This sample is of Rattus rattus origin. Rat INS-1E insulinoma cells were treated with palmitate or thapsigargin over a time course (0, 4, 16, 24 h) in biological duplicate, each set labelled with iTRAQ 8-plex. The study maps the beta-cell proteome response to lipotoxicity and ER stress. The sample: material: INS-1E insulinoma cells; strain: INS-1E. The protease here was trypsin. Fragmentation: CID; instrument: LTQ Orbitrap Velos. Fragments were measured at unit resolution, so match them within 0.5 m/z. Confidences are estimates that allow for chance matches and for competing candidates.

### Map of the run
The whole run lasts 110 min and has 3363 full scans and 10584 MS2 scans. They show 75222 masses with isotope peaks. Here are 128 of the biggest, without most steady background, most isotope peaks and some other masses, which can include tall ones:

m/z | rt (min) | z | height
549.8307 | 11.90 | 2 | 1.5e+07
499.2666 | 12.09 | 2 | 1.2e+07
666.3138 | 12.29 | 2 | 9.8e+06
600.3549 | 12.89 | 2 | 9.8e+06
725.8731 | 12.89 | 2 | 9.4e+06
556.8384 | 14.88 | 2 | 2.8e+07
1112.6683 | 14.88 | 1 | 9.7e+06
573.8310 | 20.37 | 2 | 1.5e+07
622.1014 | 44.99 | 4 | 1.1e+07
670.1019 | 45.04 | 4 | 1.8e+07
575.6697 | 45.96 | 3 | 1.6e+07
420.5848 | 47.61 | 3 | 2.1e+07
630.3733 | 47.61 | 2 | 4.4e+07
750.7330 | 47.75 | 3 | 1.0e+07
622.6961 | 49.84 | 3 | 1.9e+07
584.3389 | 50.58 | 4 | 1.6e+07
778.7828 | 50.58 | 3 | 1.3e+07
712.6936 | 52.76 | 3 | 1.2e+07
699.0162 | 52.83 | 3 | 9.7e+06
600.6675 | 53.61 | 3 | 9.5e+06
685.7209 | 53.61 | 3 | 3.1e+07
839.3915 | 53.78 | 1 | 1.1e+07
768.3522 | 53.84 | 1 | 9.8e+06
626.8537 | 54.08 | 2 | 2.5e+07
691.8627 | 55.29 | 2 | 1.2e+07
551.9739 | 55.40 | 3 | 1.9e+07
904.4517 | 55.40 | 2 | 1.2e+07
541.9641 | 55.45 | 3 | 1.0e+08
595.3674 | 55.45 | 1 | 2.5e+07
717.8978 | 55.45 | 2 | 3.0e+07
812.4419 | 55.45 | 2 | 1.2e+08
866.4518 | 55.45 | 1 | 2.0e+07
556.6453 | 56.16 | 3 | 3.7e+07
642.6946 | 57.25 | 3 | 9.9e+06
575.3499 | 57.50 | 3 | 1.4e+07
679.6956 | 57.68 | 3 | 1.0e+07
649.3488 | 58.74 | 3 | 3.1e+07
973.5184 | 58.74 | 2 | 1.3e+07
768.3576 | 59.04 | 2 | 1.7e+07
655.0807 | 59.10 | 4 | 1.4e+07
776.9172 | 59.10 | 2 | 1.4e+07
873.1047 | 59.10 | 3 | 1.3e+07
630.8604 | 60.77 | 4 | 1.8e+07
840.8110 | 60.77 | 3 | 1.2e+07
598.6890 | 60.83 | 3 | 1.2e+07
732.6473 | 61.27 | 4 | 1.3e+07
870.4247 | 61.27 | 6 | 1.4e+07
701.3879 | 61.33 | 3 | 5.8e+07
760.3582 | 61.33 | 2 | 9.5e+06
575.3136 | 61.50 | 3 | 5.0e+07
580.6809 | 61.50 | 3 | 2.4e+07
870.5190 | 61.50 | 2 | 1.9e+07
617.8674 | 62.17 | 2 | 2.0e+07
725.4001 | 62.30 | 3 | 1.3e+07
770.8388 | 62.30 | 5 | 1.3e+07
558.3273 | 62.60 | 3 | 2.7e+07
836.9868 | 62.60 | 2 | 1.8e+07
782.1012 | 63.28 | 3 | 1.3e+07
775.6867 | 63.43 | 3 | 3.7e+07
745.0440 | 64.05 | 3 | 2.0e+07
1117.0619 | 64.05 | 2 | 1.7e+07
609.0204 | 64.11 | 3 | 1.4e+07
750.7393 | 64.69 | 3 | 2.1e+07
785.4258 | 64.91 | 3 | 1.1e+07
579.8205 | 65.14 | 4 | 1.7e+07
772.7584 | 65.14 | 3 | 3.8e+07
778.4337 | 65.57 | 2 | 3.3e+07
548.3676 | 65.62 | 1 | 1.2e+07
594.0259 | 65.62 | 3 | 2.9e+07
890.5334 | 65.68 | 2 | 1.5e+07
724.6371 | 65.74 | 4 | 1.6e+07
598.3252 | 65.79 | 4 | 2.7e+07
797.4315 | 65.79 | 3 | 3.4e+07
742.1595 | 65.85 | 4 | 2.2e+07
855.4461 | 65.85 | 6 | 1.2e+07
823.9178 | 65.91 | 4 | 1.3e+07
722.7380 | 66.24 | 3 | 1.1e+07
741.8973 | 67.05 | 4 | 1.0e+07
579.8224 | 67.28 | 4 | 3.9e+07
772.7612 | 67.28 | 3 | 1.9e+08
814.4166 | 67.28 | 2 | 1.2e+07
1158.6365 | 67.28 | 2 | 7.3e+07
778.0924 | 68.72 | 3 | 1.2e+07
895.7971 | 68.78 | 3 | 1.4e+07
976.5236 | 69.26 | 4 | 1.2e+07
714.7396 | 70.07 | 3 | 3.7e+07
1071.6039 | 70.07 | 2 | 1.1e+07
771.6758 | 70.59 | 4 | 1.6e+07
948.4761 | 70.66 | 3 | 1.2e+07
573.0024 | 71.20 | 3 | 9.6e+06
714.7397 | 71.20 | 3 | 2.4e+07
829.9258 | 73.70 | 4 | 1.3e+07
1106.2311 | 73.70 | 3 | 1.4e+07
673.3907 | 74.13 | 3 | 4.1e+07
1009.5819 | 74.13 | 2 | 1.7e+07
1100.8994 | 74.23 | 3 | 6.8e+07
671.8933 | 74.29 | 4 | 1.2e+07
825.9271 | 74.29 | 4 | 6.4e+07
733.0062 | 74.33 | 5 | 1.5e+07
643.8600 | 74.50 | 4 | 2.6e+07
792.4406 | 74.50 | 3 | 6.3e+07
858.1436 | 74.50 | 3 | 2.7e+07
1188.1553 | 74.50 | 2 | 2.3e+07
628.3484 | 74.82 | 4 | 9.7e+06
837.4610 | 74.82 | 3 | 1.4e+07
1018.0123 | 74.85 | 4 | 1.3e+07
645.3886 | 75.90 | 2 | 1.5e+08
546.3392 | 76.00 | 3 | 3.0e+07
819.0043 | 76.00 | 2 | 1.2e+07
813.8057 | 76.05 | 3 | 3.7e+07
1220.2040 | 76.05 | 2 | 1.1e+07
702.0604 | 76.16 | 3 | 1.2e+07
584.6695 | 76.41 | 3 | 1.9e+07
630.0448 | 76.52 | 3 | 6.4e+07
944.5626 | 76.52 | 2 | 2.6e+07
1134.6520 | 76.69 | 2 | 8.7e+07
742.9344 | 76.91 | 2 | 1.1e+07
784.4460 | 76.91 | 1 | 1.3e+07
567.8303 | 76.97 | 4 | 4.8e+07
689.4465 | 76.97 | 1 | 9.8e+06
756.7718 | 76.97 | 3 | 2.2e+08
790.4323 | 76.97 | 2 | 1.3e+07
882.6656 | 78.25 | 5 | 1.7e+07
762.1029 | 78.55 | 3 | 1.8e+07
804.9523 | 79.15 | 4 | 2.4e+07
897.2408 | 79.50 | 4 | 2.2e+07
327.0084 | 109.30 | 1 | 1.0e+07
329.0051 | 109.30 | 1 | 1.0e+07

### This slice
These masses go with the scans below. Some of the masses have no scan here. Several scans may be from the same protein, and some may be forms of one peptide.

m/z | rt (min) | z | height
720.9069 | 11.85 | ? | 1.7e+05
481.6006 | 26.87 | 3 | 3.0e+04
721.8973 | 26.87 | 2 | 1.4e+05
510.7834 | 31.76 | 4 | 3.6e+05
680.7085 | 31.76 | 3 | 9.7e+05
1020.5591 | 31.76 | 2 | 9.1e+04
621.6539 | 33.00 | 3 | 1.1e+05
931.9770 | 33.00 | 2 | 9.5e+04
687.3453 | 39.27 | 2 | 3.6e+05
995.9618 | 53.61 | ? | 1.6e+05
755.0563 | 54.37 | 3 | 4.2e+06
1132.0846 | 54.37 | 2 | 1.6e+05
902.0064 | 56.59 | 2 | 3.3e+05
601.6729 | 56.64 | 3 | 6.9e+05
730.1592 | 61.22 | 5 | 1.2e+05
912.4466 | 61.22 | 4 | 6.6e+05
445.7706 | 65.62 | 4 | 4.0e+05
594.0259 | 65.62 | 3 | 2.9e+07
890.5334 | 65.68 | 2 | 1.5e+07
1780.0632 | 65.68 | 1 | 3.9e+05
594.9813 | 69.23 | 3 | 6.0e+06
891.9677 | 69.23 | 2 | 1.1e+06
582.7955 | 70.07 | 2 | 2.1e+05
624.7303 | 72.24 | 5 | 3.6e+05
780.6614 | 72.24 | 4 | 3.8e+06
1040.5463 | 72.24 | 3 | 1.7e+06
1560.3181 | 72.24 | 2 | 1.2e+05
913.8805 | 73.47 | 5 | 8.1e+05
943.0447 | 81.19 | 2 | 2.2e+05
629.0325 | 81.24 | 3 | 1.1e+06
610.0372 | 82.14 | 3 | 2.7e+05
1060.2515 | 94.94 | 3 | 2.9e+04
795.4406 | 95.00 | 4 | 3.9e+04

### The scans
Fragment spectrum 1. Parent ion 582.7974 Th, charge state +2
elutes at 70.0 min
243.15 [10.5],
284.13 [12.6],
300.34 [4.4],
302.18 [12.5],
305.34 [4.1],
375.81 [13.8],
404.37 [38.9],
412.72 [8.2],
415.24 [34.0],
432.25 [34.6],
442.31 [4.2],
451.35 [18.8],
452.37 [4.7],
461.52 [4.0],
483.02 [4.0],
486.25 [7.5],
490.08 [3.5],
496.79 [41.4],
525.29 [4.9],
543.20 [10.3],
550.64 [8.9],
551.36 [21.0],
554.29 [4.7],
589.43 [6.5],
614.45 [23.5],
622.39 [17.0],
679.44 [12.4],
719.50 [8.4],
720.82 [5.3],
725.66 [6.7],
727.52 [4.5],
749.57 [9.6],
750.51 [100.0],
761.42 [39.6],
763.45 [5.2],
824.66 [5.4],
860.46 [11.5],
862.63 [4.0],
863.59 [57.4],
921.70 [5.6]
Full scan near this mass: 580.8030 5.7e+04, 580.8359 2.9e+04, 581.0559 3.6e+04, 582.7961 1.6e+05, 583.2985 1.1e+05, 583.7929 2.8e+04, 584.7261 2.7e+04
Possible sequences: no confident match

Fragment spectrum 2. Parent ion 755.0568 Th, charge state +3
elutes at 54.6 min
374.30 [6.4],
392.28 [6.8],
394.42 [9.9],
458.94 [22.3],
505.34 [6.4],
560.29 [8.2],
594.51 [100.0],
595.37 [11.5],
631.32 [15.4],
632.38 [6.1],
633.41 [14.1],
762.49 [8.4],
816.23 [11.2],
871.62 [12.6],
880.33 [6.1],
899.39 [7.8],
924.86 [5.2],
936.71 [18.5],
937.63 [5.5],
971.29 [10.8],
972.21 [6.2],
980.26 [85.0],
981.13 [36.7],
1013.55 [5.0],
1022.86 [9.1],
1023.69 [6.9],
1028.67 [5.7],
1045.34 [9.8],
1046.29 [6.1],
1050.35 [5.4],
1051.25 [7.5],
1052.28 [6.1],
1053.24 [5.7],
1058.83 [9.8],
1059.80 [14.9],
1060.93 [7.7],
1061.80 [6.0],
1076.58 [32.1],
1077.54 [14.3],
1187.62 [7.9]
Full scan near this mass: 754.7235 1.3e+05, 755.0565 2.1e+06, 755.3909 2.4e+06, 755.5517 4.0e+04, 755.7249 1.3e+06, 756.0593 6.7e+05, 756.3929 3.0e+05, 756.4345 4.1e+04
Possible sequences:
* (itraq8)-SLQEQADAAEERAGSLQR: very high, 99%
Protein: Isoform 4 of Tropomyosin alpha-1 chain (Tpm1, P04692-4, Rattus norvegicus) (or a close relative)
Matched peaks:
594.51 y11++
1076.58 b7
458.94 y8++ or y13+++
936.71 y17++
631.32 y6
1077.54 b7 isotope
633.41 b3
816.23 y15++
394.42 y7++
1045.34 b17++
762.49 b4
560.29 y5
1187.62 y11
899.39 y8-NH3
392.28 b1
505.34 b2
632.38 y6 isotope

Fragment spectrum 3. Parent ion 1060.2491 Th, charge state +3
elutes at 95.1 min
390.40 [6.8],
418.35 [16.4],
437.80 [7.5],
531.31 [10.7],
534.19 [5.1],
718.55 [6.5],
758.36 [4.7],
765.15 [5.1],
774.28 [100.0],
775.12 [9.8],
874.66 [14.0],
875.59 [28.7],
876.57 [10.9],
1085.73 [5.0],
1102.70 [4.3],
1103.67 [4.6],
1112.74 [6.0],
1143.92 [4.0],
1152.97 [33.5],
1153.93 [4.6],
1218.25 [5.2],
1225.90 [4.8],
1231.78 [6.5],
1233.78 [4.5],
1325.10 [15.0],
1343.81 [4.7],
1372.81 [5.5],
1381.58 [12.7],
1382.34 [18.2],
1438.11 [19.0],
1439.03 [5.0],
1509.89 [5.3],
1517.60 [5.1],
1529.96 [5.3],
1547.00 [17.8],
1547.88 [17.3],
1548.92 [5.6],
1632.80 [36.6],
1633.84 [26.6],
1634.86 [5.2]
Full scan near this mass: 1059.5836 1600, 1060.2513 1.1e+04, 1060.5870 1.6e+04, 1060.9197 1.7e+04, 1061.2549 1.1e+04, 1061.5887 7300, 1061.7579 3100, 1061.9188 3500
Possible sequences:
* (itraq8)-LLSQEPSNGISSDPTVFLDRLAVIFR: high, 90%
Protein: Transportin 3 (Tnpo3, D4AAM0, Rattus norvegicus)
Matched peaks:
774.28 y13++
1632.80 b13
1152.97 y21++ or b19++
875.59 b5
1633.84 b13 isotope
1547.00 y13
1547.88 y13 isotope
418.35 b1
1325.10 y24++
874.66 y7
1381.58 y25++
876.57 b5 isotope
531.31 b2
437.80 y7++
390.40 a1
1231.78 y10-H2O
718.55 y6
1529.96 y13-NH3
765.15 y13-H2O++
1085.73 y9-NH3
1343.81 b10
1102.70 y9

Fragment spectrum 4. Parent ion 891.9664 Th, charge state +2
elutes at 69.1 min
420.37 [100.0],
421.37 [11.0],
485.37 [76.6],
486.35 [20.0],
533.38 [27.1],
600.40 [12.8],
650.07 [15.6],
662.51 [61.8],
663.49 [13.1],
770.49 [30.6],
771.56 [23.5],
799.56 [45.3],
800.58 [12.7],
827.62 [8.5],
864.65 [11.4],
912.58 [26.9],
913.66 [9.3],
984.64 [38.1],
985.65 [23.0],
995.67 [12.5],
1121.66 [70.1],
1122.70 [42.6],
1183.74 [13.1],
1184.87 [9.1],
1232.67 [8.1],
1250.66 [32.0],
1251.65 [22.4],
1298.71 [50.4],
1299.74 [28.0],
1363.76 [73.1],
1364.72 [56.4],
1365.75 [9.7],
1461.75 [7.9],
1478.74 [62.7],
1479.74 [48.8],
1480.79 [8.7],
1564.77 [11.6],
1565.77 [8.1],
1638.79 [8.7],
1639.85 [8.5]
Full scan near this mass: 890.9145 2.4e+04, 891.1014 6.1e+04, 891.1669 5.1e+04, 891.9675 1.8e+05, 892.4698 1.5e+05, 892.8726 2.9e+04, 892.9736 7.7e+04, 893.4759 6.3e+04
Possible sequences:
* (itraq8)-DIEHLTGLDFYR: very high, 99%
Protein: Autotaxin (Enpp2, Q64610, Rattus norvegicus)
Matched peaks:
420.37 b1
485.37 y3
1363.76 y11
1121.66 y9
662.51 b3
1364.72 y11 isotope
1298.71 b9
799.56 b4
1122.70 y9 isotope
984.64 y8
1250.66 y10
770.49 y6
1299.74 b9 isotope
533.38 b2
912.58 b5
985.65 y8 isotope
1251.65 y10 isotope
486.35 y3 isotope
650.07 b9++
663.49 b3 isotope
1183.74 b8
600.40 y4
800.58 b4 isotope
995.67 b6-H2O
421.37 b1 isotope
913.66 b5 isotope
1184.87 b8 isotope
1232.67 y10-H2O

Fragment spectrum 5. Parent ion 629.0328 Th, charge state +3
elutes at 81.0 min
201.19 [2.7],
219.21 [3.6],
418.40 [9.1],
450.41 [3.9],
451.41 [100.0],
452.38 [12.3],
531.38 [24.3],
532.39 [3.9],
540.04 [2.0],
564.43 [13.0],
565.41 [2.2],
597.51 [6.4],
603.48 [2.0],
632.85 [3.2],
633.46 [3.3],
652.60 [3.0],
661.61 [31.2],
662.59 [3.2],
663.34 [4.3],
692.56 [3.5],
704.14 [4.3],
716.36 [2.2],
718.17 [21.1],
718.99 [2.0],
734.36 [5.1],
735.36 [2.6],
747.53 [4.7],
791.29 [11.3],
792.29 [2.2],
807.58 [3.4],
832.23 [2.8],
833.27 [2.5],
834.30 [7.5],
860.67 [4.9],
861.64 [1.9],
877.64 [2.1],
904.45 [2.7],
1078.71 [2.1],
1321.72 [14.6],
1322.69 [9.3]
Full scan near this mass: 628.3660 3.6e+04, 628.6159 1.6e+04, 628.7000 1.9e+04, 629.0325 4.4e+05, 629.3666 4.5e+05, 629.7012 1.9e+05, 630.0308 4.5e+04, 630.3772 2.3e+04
Possible sequences:
* (itraq8)-LISELW(diox)DAGIK(itraq8): high, 90%
Protein: Histidine--tRNA ligase, cytoplasmic (Hars1, Q4QQV4, Rattus norvegicus)
Matched peaks:
451.41 y1
661.61 b9++
531.38 b2
718.17 b10++
1321.72 b9
564.43 y2
452.38 y1 isotope
1322.69 b9 isotope
418.40 b1
597.51 b7++
734.36 y10++
860.67 b5
747.53 b4
532.39 b2 isotope
692.56 y4
807.58 y5
632.85 b8++
652.60 b9-H2O++
565.41 y2 isotope
1078.71 b6
603.48 y3-H2O
861.64 b5 isotope

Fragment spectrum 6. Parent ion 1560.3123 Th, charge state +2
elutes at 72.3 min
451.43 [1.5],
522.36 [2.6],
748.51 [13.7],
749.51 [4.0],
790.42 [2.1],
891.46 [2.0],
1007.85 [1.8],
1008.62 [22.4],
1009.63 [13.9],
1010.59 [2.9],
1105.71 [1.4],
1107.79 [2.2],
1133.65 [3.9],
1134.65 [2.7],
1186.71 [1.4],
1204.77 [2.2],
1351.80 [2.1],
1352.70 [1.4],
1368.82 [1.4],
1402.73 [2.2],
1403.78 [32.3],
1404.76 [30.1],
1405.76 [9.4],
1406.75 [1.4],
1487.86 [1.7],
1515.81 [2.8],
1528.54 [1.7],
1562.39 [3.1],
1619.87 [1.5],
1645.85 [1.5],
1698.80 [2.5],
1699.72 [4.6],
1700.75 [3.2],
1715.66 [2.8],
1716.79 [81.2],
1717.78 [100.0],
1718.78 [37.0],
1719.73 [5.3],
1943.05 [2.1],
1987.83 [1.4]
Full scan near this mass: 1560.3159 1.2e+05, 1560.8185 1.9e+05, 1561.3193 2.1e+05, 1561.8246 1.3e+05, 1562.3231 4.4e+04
Possible sequences:
* (itraq8)-RGPFELEAFYSDPQAVPYPEAK(itraq8): high, 90%
Protein: Heat shock protein 105 kDa (Hsph1, Q66HA8, Rattus norvegicus)
Matched peaks:
1717.78 b12 isotope
1716.79 b12
1403.78 y10
1404.76 y10 isotope
1008.62 y6
1009.63 y6 isotope
748.51 y4
1699.72 b12-NH3
749.51 y4 isotope
1133.65 b7
1700.75 b12-NH3 isotope
1134.65 b7 isotope
522.36 y2
1698.80 b12-H2O
1107.79 y7
1204.77 b8
1351.80 b9
891.46 b5
451.43 y1
1352.70 b9 isotope
1105.71 a7
1186.71 b8-H2O

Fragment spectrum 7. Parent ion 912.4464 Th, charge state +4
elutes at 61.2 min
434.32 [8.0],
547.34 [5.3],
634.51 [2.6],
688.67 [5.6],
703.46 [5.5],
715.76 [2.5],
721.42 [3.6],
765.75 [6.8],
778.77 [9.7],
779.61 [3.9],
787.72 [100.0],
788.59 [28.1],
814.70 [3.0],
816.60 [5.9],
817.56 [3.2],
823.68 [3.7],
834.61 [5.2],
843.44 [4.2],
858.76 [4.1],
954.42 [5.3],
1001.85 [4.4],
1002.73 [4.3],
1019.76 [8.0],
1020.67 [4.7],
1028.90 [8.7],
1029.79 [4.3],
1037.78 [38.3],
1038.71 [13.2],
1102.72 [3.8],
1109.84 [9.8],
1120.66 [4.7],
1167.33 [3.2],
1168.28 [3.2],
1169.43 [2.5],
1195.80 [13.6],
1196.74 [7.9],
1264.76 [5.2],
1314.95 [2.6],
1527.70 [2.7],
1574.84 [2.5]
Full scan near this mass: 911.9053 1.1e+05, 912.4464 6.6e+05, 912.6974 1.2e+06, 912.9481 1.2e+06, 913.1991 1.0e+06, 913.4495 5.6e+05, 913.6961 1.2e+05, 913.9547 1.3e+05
Possible sequences:
* (itraq8)-EISSIANTHGDSEANQDPTPVC(cam)TPTFLERR: high, 90%
Protein: MKI67 FHA domain-interacting nucleolar phosphoprotein (Nifk, Q5RJM0, Rattus norvegicus)
Matched peaks:
787.72 y13++
1037.78 b17++
1195.80 y21++
1109.84 y19++
778.77 y20+++
1019.76 y8 or b7
434.32 b1
816.60 b5-H2O
688.67 y11++
547.34 b2
834.61 b5
1120.66 b8
1102.72 b8-H2O
823.68 b13++
721.42 b4
817.56 b5-H2O isotope
1167.33 y20++
634.51 b3

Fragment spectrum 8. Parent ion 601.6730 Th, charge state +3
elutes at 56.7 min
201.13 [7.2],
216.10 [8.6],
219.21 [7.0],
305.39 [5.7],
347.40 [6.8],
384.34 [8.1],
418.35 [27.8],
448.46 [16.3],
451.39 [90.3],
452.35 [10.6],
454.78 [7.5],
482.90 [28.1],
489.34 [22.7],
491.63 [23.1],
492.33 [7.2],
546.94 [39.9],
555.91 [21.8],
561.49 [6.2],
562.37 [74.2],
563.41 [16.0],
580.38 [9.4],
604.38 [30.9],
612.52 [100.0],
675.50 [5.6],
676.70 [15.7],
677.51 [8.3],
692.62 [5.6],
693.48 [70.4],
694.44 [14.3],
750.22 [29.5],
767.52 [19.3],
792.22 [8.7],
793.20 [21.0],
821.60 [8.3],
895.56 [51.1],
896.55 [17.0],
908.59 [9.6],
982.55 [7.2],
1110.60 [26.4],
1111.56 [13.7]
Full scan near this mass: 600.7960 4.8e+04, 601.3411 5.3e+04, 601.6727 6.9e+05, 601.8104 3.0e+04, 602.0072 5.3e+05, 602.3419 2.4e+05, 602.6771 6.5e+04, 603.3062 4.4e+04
Possible sequences:
* (itraq8)-LADYQSQLEK(itraq8): very high, 99%
Protein: Utrophin (Utrn, G3V7L1, Rattus norvegicus)
Matched peaks:
612.52 b8++
451.39 y1
562.37 y2-H2O
693.48 y3
895.56 b5
546.94 b7-H2O++
604.38 b3
482.90 b6-H2O++
418.35 b1
1110.60 b7
491.63 b6++
489.34 b2
555.91 b7++
767.52 b4
896.55 b5 isotope
448.46 b5++
676.70 b9++
694.44 y3 isotope
1111.56 b7 isotope
452.35 y1 isotope
908.59 y5
580.38 y2
821.60 y4
384.34 b4++
454.78 y5++
982.55 b6
347.40 y3++
675.50 y3-H2O

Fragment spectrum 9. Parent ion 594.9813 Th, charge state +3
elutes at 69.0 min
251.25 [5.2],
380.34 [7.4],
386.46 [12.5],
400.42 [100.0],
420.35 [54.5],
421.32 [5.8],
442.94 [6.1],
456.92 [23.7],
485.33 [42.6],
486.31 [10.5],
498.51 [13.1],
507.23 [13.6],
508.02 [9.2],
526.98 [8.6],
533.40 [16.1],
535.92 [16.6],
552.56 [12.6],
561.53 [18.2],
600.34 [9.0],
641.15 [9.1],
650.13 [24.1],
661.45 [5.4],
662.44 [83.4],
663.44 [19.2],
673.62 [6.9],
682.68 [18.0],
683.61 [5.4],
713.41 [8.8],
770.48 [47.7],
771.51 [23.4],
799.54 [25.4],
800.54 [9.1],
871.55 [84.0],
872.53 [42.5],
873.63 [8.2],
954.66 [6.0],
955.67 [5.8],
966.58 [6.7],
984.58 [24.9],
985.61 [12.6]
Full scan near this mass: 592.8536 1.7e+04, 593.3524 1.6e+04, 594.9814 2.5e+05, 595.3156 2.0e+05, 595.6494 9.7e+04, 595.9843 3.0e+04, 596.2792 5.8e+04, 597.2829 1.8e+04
The same neutral mass as scan 4, at another charge and at about the same time. Recurring here: that scan's b2, b3, b4, b9++, y3, y4, y6 and y8.
Possible sequences:
* (itraq8)-DIEHLTGLDFYR: very high, 99%
Protein: Autotaxin (Enpp2, Q64610, Rattus norvegicus)
Matched peaks:
400.42 b4++
871.55 y7
662.44 b3
420.35 b1
770.48 y6
485.33 y3
872.53 y7 isotope
799.54 b4
984.58 y8
650.13 b9++
456.92 b5++
771.51 y6 isotope
663.44 b3 isotope
561.53 y9++
682.68 y11++
535.92 b7++
533.40 b2
507.23 b6++
498.51 b6-H2O++
985.61 y8 isotope
552.56 y9-H2O++
486.31 y3 isotope
800.54 b4 isotope
641.15 b9-H2O++
600.34 y4
713.41 y5
526.98 b7-H2O++
673.62 y11-H2O++
966.58 y8-H2O
421.32 b1 isotope

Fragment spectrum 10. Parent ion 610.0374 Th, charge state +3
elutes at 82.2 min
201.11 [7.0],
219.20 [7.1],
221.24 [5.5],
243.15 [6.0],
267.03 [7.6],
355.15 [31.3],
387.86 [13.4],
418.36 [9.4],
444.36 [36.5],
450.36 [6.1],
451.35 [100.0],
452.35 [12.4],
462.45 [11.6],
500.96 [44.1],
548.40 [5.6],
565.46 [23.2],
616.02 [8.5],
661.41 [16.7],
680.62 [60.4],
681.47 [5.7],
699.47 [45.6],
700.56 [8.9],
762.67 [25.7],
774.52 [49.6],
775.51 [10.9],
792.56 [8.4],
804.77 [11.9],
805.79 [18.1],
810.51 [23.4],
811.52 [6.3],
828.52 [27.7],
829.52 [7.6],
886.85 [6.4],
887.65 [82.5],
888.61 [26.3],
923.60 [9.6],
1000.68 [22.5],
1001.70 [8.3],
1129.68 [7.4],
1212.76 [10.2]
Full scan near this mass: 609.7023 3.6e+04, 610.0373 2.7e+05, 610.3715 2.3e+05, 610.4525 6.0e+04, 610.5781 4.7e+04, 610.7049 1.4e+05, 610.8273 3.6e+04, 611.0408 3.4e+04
Possible sequences:
* (itraq8)-LGADILLETFK(itraq8): very high, 99%
Protein: FA complementation group I (Fanci, D3Z840, Rattus norvegicus)
Matched peaks:
451.35 y1
887.65 b6
680.62 b10-H2O++
774.52 b5
699.47 y3
500.96 b7++
444.36 b6++
828.52 y4
888.61 b6 isotope
810.51 y4-H2O
565.46 b8++
1000.68 b7
661.41 b4
387.86 b5++
452.35 y1 isotope
462.45 y5-H2O++
775.51 b5 isotope
1212.76 b9-H2O
923.60 y5-H2O
418.36 b1
700.56 y3 isotope
616.02 b9++
1001.70 b7 isotope
829.52 y4 isotope
1129.68 b8

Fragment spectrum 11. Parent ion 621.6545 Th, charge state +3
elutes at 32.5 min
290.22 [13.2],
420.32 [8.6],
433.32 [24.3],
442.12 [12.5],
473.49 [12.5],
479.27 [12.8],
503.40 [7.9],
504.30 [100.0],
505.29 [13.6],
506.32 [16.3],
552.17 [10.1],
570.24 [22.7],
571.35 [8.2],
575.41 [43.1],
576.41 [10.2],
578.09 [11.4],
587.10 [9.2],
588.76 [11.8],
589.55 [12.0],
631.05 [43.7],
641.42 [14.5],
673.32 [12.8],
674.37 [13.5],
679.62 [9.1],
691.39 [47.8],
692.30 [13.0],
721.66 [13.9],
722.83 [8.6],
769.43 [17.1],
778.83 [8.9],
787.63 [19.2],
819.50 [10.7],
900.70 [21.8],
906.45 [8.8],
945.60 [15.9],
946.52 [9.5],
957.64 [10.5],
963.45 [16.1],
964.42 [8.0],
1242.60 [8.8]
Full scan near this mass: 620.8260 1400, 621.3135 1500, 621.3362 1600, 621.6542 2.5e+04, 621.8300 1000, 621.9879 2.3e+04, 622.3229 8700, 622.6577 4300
Possible sequences:
* (itraq8)-QAVPSIGSQANSEDR: very high, 99%
Protein: Cyclin-dependent kinase inhibitor 1B (Cdkn1b, A0ABK0LCD0, Rattus norvegicus)
Matched peaks:
504.30 b2
691.39 y6
631.05 y12++
575.41 a3
433.32 b1
900.70 b6
787.63 b5 or b13++
769.43 b5-H2O
506.32 y4
963.45 y9
505.29 b2 isotope
674.37 y6-NH3
290.22 y2
692.30 y6 isotope
673.32 y6-H2O
479.27 b7++
473.49 y9-H2O++
578.09 b9-H2O++
819.50 y7
957.64 b7
587.10 b9++
679.62 b11++
906.45 y8
1242.60 y12-H2O
964.42 y9 isotope

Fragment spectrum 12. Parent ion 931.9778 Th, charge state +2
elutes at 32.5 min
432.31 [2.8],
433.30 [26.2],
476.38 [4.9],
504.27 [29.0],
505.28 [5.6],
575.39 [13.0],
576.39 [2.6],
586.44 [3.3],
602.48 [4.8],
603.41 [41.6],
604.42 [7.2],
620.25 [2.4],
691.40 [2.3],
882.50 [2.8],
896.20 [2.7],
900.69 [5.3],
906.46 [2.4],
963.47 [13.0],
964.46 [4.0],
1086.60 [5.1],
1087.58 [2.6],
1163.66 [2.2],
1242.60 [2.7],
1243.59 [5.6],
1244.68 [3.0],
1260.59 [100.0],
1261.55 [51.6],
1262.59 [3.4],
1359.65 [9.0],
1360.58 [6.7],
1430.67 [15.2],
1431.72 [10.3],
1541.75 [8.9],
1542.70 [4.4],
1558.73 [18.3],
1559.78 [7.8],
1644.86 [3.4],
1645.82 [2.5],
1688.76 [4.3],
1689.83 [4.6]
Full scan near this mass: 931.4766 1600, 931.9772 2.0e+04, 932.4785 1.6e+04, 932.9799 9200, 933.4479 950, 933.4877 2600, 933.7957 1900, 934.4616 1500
The same neutral mass as scan 11, at another charge and at about the same time. Shared peaks include that scan's b1, b2, b6, y6, y8 and y9.
Possible sequences:
* (itraq8)-QAVPSIGSQANSEDR: very high, 98%
Protein: Cyclin-dependent kinase inhibitor 1B (Cdkn1b, A0ABK0LCD0, Rattus norvegicus)
Matched peaks:
1260.59 y12
1261.55 y12 isotope
603.41 b3
504.27 b2
433.30 b1
1430.67 y14
575.39 a3
963.47 y9
1431.72 y14 isotope
1359.65 y13
604.42 b3 isotope
1360.58 y13 isotope
505.28 b2 isotope
900.69 b6
476.38 a2
1689.83 b14 isotope
1688.76 b14
964.46 y9 isotope
586.44 b3-NH3
882.50 b6-H2O
1242.60 y12-H2O
906.46 y8
620.25 y5
691.40 y6
1163.66 y11

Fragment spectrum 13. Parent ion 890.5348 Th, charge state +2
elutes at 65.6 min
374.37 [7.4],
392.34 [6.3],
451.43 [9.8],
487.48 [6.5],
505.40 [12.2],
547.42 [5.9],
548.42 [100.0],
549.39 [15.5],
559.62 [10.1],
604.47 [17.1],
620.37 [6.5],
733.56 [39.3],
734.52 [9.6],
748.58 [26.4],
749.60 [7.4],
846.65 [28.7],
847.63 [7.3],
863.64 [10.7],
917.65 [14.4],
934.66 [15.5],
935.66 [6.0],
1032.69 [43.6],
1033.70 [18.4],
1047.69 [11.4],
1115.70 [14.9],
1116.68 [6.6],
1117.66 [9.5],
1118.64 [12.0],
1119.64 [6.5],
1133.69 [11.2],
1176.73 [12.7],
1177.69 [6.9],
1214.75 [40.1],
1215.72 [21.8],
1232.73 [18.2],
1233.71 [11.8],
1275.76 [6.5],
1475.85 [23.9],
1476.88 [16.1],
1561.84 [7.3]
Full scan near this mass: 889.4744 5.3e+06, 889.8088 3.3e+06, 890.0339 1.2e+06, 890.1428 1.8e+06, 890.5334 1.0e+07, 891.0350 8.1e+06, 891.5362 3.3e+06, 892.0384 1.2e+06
Possible sequences:
* (itraq8)-SLVEIADTVPK(itraq8): very high, 99%
Protein: Ran-binding protein 6 (Ranbp6, D4A634, Rattus norvegicus)
Matched peaks:
548.42 y2
1032.69 b7
1214.75 b9-H2O
733.56 b4
846.65 b5
748.58 y4
1215.72 b9-H2O isotope
1033.70 b7 isotope
1232.73 b9
604.47 b3
549.39 y2 isotope
934.66 y6
1115.70 b8-H2O
917.65 b6
1176.73 y8
505.40 b2
1233.71 b9 isotope
1047.69 y7
1133.69 b8
863.64 y5
451.43 y1
734.52 b4 isotope
749.60 y4 isotope
847.63 b5 isotope
1177.69 y8 isotope
1116.68 b8-H2O isotope
487.48 b2-H2O
1275.76 y9
392.34 b1
935.66 y6 isotope

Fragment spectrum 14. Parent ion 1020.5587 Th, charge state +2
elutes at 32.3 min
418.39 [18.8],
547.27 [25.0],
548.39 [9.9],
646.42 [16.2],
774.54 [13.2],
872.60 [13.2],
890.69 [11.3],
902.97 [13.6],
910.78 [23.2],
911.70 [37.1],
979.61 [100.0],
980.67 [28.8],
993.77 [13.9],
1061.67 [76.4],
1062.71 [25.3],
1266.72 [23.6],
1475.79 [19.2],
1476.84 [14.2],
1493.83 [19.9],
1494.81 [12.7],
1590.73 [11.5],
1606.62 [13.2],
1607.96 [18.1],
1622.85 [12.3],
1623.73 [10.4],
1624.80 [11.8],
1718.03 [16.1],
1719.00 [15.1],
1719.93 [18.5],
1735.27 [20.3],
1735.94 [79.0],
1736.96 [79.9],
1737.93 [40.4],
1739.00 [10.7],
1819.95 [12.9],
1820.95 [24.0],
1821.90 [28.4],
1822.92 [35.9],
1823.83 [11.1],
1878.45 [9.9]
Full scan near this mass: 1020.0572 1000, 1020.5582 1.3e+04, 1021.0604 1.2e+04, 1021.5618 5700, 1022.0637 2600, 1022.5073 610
Possible sequences:
* (itraq8)-LEVQATDREENK(itraq8): very high, 99%
Protein: DNA topoisomerase 1 (Top1, Q9WUL0, Rattus norvegicus)
Matched peaks:
979.61 y5
1061.67 b7
980.67 y5 isotope
1062.71 b7 isotope
1266.72 y8
1493.83 y10
1475.79 b10
418.39 b1
646.42 b3
774.54 b4
1494.81 y10 isotope
1622.85 y11
1623.73 y11 isotope

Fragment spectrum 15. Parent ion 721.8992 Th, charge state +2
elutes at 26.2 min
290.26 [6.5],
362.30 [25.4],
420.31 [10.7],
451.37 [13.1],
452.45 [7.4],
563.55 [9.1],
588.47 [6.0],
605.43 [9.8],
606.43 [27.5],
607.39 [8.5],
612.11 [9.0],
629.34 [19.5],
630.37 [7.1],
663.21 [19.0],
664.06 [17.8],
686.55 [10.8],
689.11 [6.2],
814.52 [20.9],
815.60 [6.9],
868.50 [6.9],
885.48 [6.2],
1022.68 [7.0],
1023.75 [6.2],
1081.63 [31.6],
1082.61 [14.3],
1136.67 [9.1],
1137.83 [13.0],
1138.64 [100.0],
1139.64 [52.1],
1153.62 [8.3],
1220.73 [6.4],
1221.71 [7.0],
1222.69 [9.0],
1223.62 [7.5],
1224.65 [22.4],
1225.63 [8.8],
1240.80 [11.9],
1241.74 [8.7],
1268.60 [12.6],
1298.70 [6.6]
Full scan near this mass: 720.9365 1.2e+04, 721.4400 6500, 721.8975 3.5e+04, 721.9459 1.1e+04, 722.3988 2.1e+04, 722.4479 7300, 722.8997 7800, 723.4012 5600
Possible sequences:
* (itraq8)-GPVQQPLEDR: very high, 99%
Protein: Eukaryotic translation initiation factor 4 gamma, 3 (Eif4g3, A0A8I6A378, Rattus norvegicus)
Matched peaks:
1081.63 y9
362.30 b1
814.52 b5
629.34 y5
1082.61 y9 isotope
1268.60 b9
686.55 b4
1136.67 b8-NH3
1153.62 b8
630.37 y5 isotope
868.50 y7-NH3
815.60 b5 isotope
290.26 y2
885.48 y7

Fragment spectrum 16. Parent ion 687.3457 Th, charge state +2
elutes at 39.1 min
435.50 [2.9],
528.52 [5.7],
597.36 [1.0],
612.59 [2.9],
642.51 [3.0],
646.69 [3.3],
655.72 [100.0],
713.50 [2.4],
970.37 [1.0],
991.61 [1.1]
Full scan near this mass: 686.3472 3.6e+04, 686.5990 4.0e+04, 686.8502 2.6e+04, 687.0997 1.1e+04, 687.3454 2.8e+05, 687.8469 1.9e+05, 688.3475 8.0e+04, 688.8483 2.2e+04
Possible sequences:
* (ac)-M(ox)EGERAPLLGSR: high, 90%
Protein: Solute carrier family 15 member 4 (Slc15a4, O09014, Rattus norvegicus)
Matched peaks:
642.51 y6
435.50 y8++
713.50 y7

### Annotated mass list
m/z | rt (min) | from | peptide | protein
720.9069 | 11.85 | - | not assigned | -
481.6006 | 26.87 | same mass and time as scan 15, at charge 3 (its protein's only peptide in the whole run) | (itraq8)-GPVQQPLEDR | Eif4g3 (rests on one peptide)
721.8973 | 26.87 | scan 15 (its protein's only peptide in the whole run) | (itraq8)-GPVQQPLEDR | Eif4g3 (rests on one peptide)
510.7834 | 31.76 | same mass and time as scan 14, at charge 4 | (itraq8)-LEVQATDREENK(itraq8) | Top1
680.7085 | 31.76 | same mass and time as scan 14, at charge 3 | (itraq8)-LEVQATDREENK(itraq8) | Top1
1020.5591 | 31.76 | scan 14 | (itraq8)-LEVQATDREENK(itraq8) | Top1
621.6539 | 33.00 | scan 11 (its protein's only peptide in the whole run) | (itraq8)-QAVPSIGSQANSEDR | Cdkn1b (rests on one peptide)
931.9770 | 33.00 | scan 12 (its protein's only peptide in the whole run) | (itraq8)-QAVPSIGSQANSEDR | Cdkn1b (rests on one peptide)
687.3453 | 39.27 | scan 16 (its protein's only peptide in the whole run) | (ac)-M(ox)EGERAPLLGSR | Slc15a4 (rests on one peptide)
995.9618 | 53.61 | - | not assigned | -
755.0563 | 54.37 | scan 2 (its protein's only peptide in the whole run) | (itraq8)-SLQEQADAAEERAGSLQR | Tpm1 (or a close relative) (rests on one peptide)
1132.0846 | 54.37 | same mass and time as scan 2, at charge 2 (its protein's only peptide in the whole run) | (itraq8)-SLQEQADAAEERAGSLQR | Tpm1 (or a close relative) (rests on one peptide)
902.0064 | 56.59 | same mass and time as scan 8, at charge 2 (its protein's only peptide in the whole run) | (itraq8)-LADYQSQLEK(itraq8) | Utrn (rests on one peptide)
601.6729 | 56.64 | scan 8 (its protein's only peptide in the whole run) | (itraq8)-LADYQSQLEK(itraq8) | Utrn (rests on one peptide)
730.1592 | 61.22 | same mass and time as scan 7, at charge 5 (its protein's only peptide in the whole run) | (itraq8)-EISSIANTHGDSEANQDPTPVC(cam)TPTFLERR | Nifk (rests on one peptide)
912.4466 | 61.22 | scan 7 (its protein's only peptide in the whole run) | (itraq8)-EISSIANTHGDSEANQDPTPVC(cam)TPTFLERR | Nifk (rests on one peptide)
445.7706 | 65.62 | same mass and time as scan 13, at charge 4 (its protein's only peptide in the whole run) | (itraq8)-SLVEIADTVPK(itraq8) | Ranbp6 (rests on one peptide)
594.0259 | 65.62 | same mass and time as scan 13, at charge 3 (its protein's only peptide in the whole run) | (itraq8)-SLVEIADTVPK(itraq8) | Ranbp6 (rests on one peptide)
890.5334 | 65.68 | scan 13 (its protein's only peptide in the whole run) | (itraq8)-SLVEIADTVPK(itraq8) | Ranbp6 (rests on one peptide)
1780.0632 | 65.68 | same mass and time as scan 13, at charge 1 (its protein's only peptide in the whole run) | (itraq8)-SLVEIADTVPK(itraq8) | Ranbp6 (rests on one peptide)
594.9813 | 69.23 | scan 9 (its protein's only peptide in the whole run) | (itraq8)-DIEHLTGLDFYR | Enpp2 (rests on one peptide)
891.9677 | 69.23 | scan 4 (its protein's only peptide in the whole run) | (itraq8)-DIEHLTGLDFYR | Enpp2 (rests on one peptide)
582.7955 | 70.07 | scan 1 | not assigned | -
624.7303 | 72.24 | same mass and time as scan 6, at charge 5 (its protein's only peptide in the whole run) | (itraq8)-RGPFELEAFYSDPQAVPYPEAK(itraq8) | Hsph1 (rests on one peptide)
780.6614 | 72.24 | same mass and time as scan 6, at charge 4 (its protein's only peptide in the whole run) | (itraq8)-RGPFELEAFYSDPQAVPYPEAK(itraq8) | Hsph1 (rests on one peptide)
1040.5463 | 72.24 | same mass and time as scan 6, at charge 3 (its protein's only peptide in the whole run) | (itraq8)-RGPFELEAFYSDPQAVPYPEAK(itraq8) | Hsph1 (rests on one peptide)
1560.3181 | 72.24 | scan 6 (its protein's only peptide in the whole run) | (itraq8)-RGPFELEAFYSDPQAVPYPEAK(itraq8) | Hsph1 (rests on one peptide)
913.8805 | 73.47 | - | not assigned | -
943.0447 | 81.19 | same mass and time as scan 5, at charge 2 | (itraq8)-LISELW(diox)DAGIK(itraq8) | Hars1
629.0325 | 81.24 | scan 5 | (itraq8)-LISELW(diox)DAGIK(itraq8) | Hars1
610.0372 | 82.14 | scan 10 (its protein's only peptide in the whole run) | (itraq8)-LGADILLETFK(itraq8) | Fanci (rests on one peptide)
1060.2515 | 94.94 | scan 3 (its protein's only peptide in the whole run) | (itraq8)-LLSQEPSNGISSDPTVFLDRLAVIFR | Tnpo3 (rests on one peptide)
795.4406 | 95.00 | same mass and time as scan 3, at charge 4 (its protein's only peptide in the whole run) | (itraq8)-LLSQEPSNGISSDPTVFLDRLAVIFR | Tnpo3 (rests on one peptide)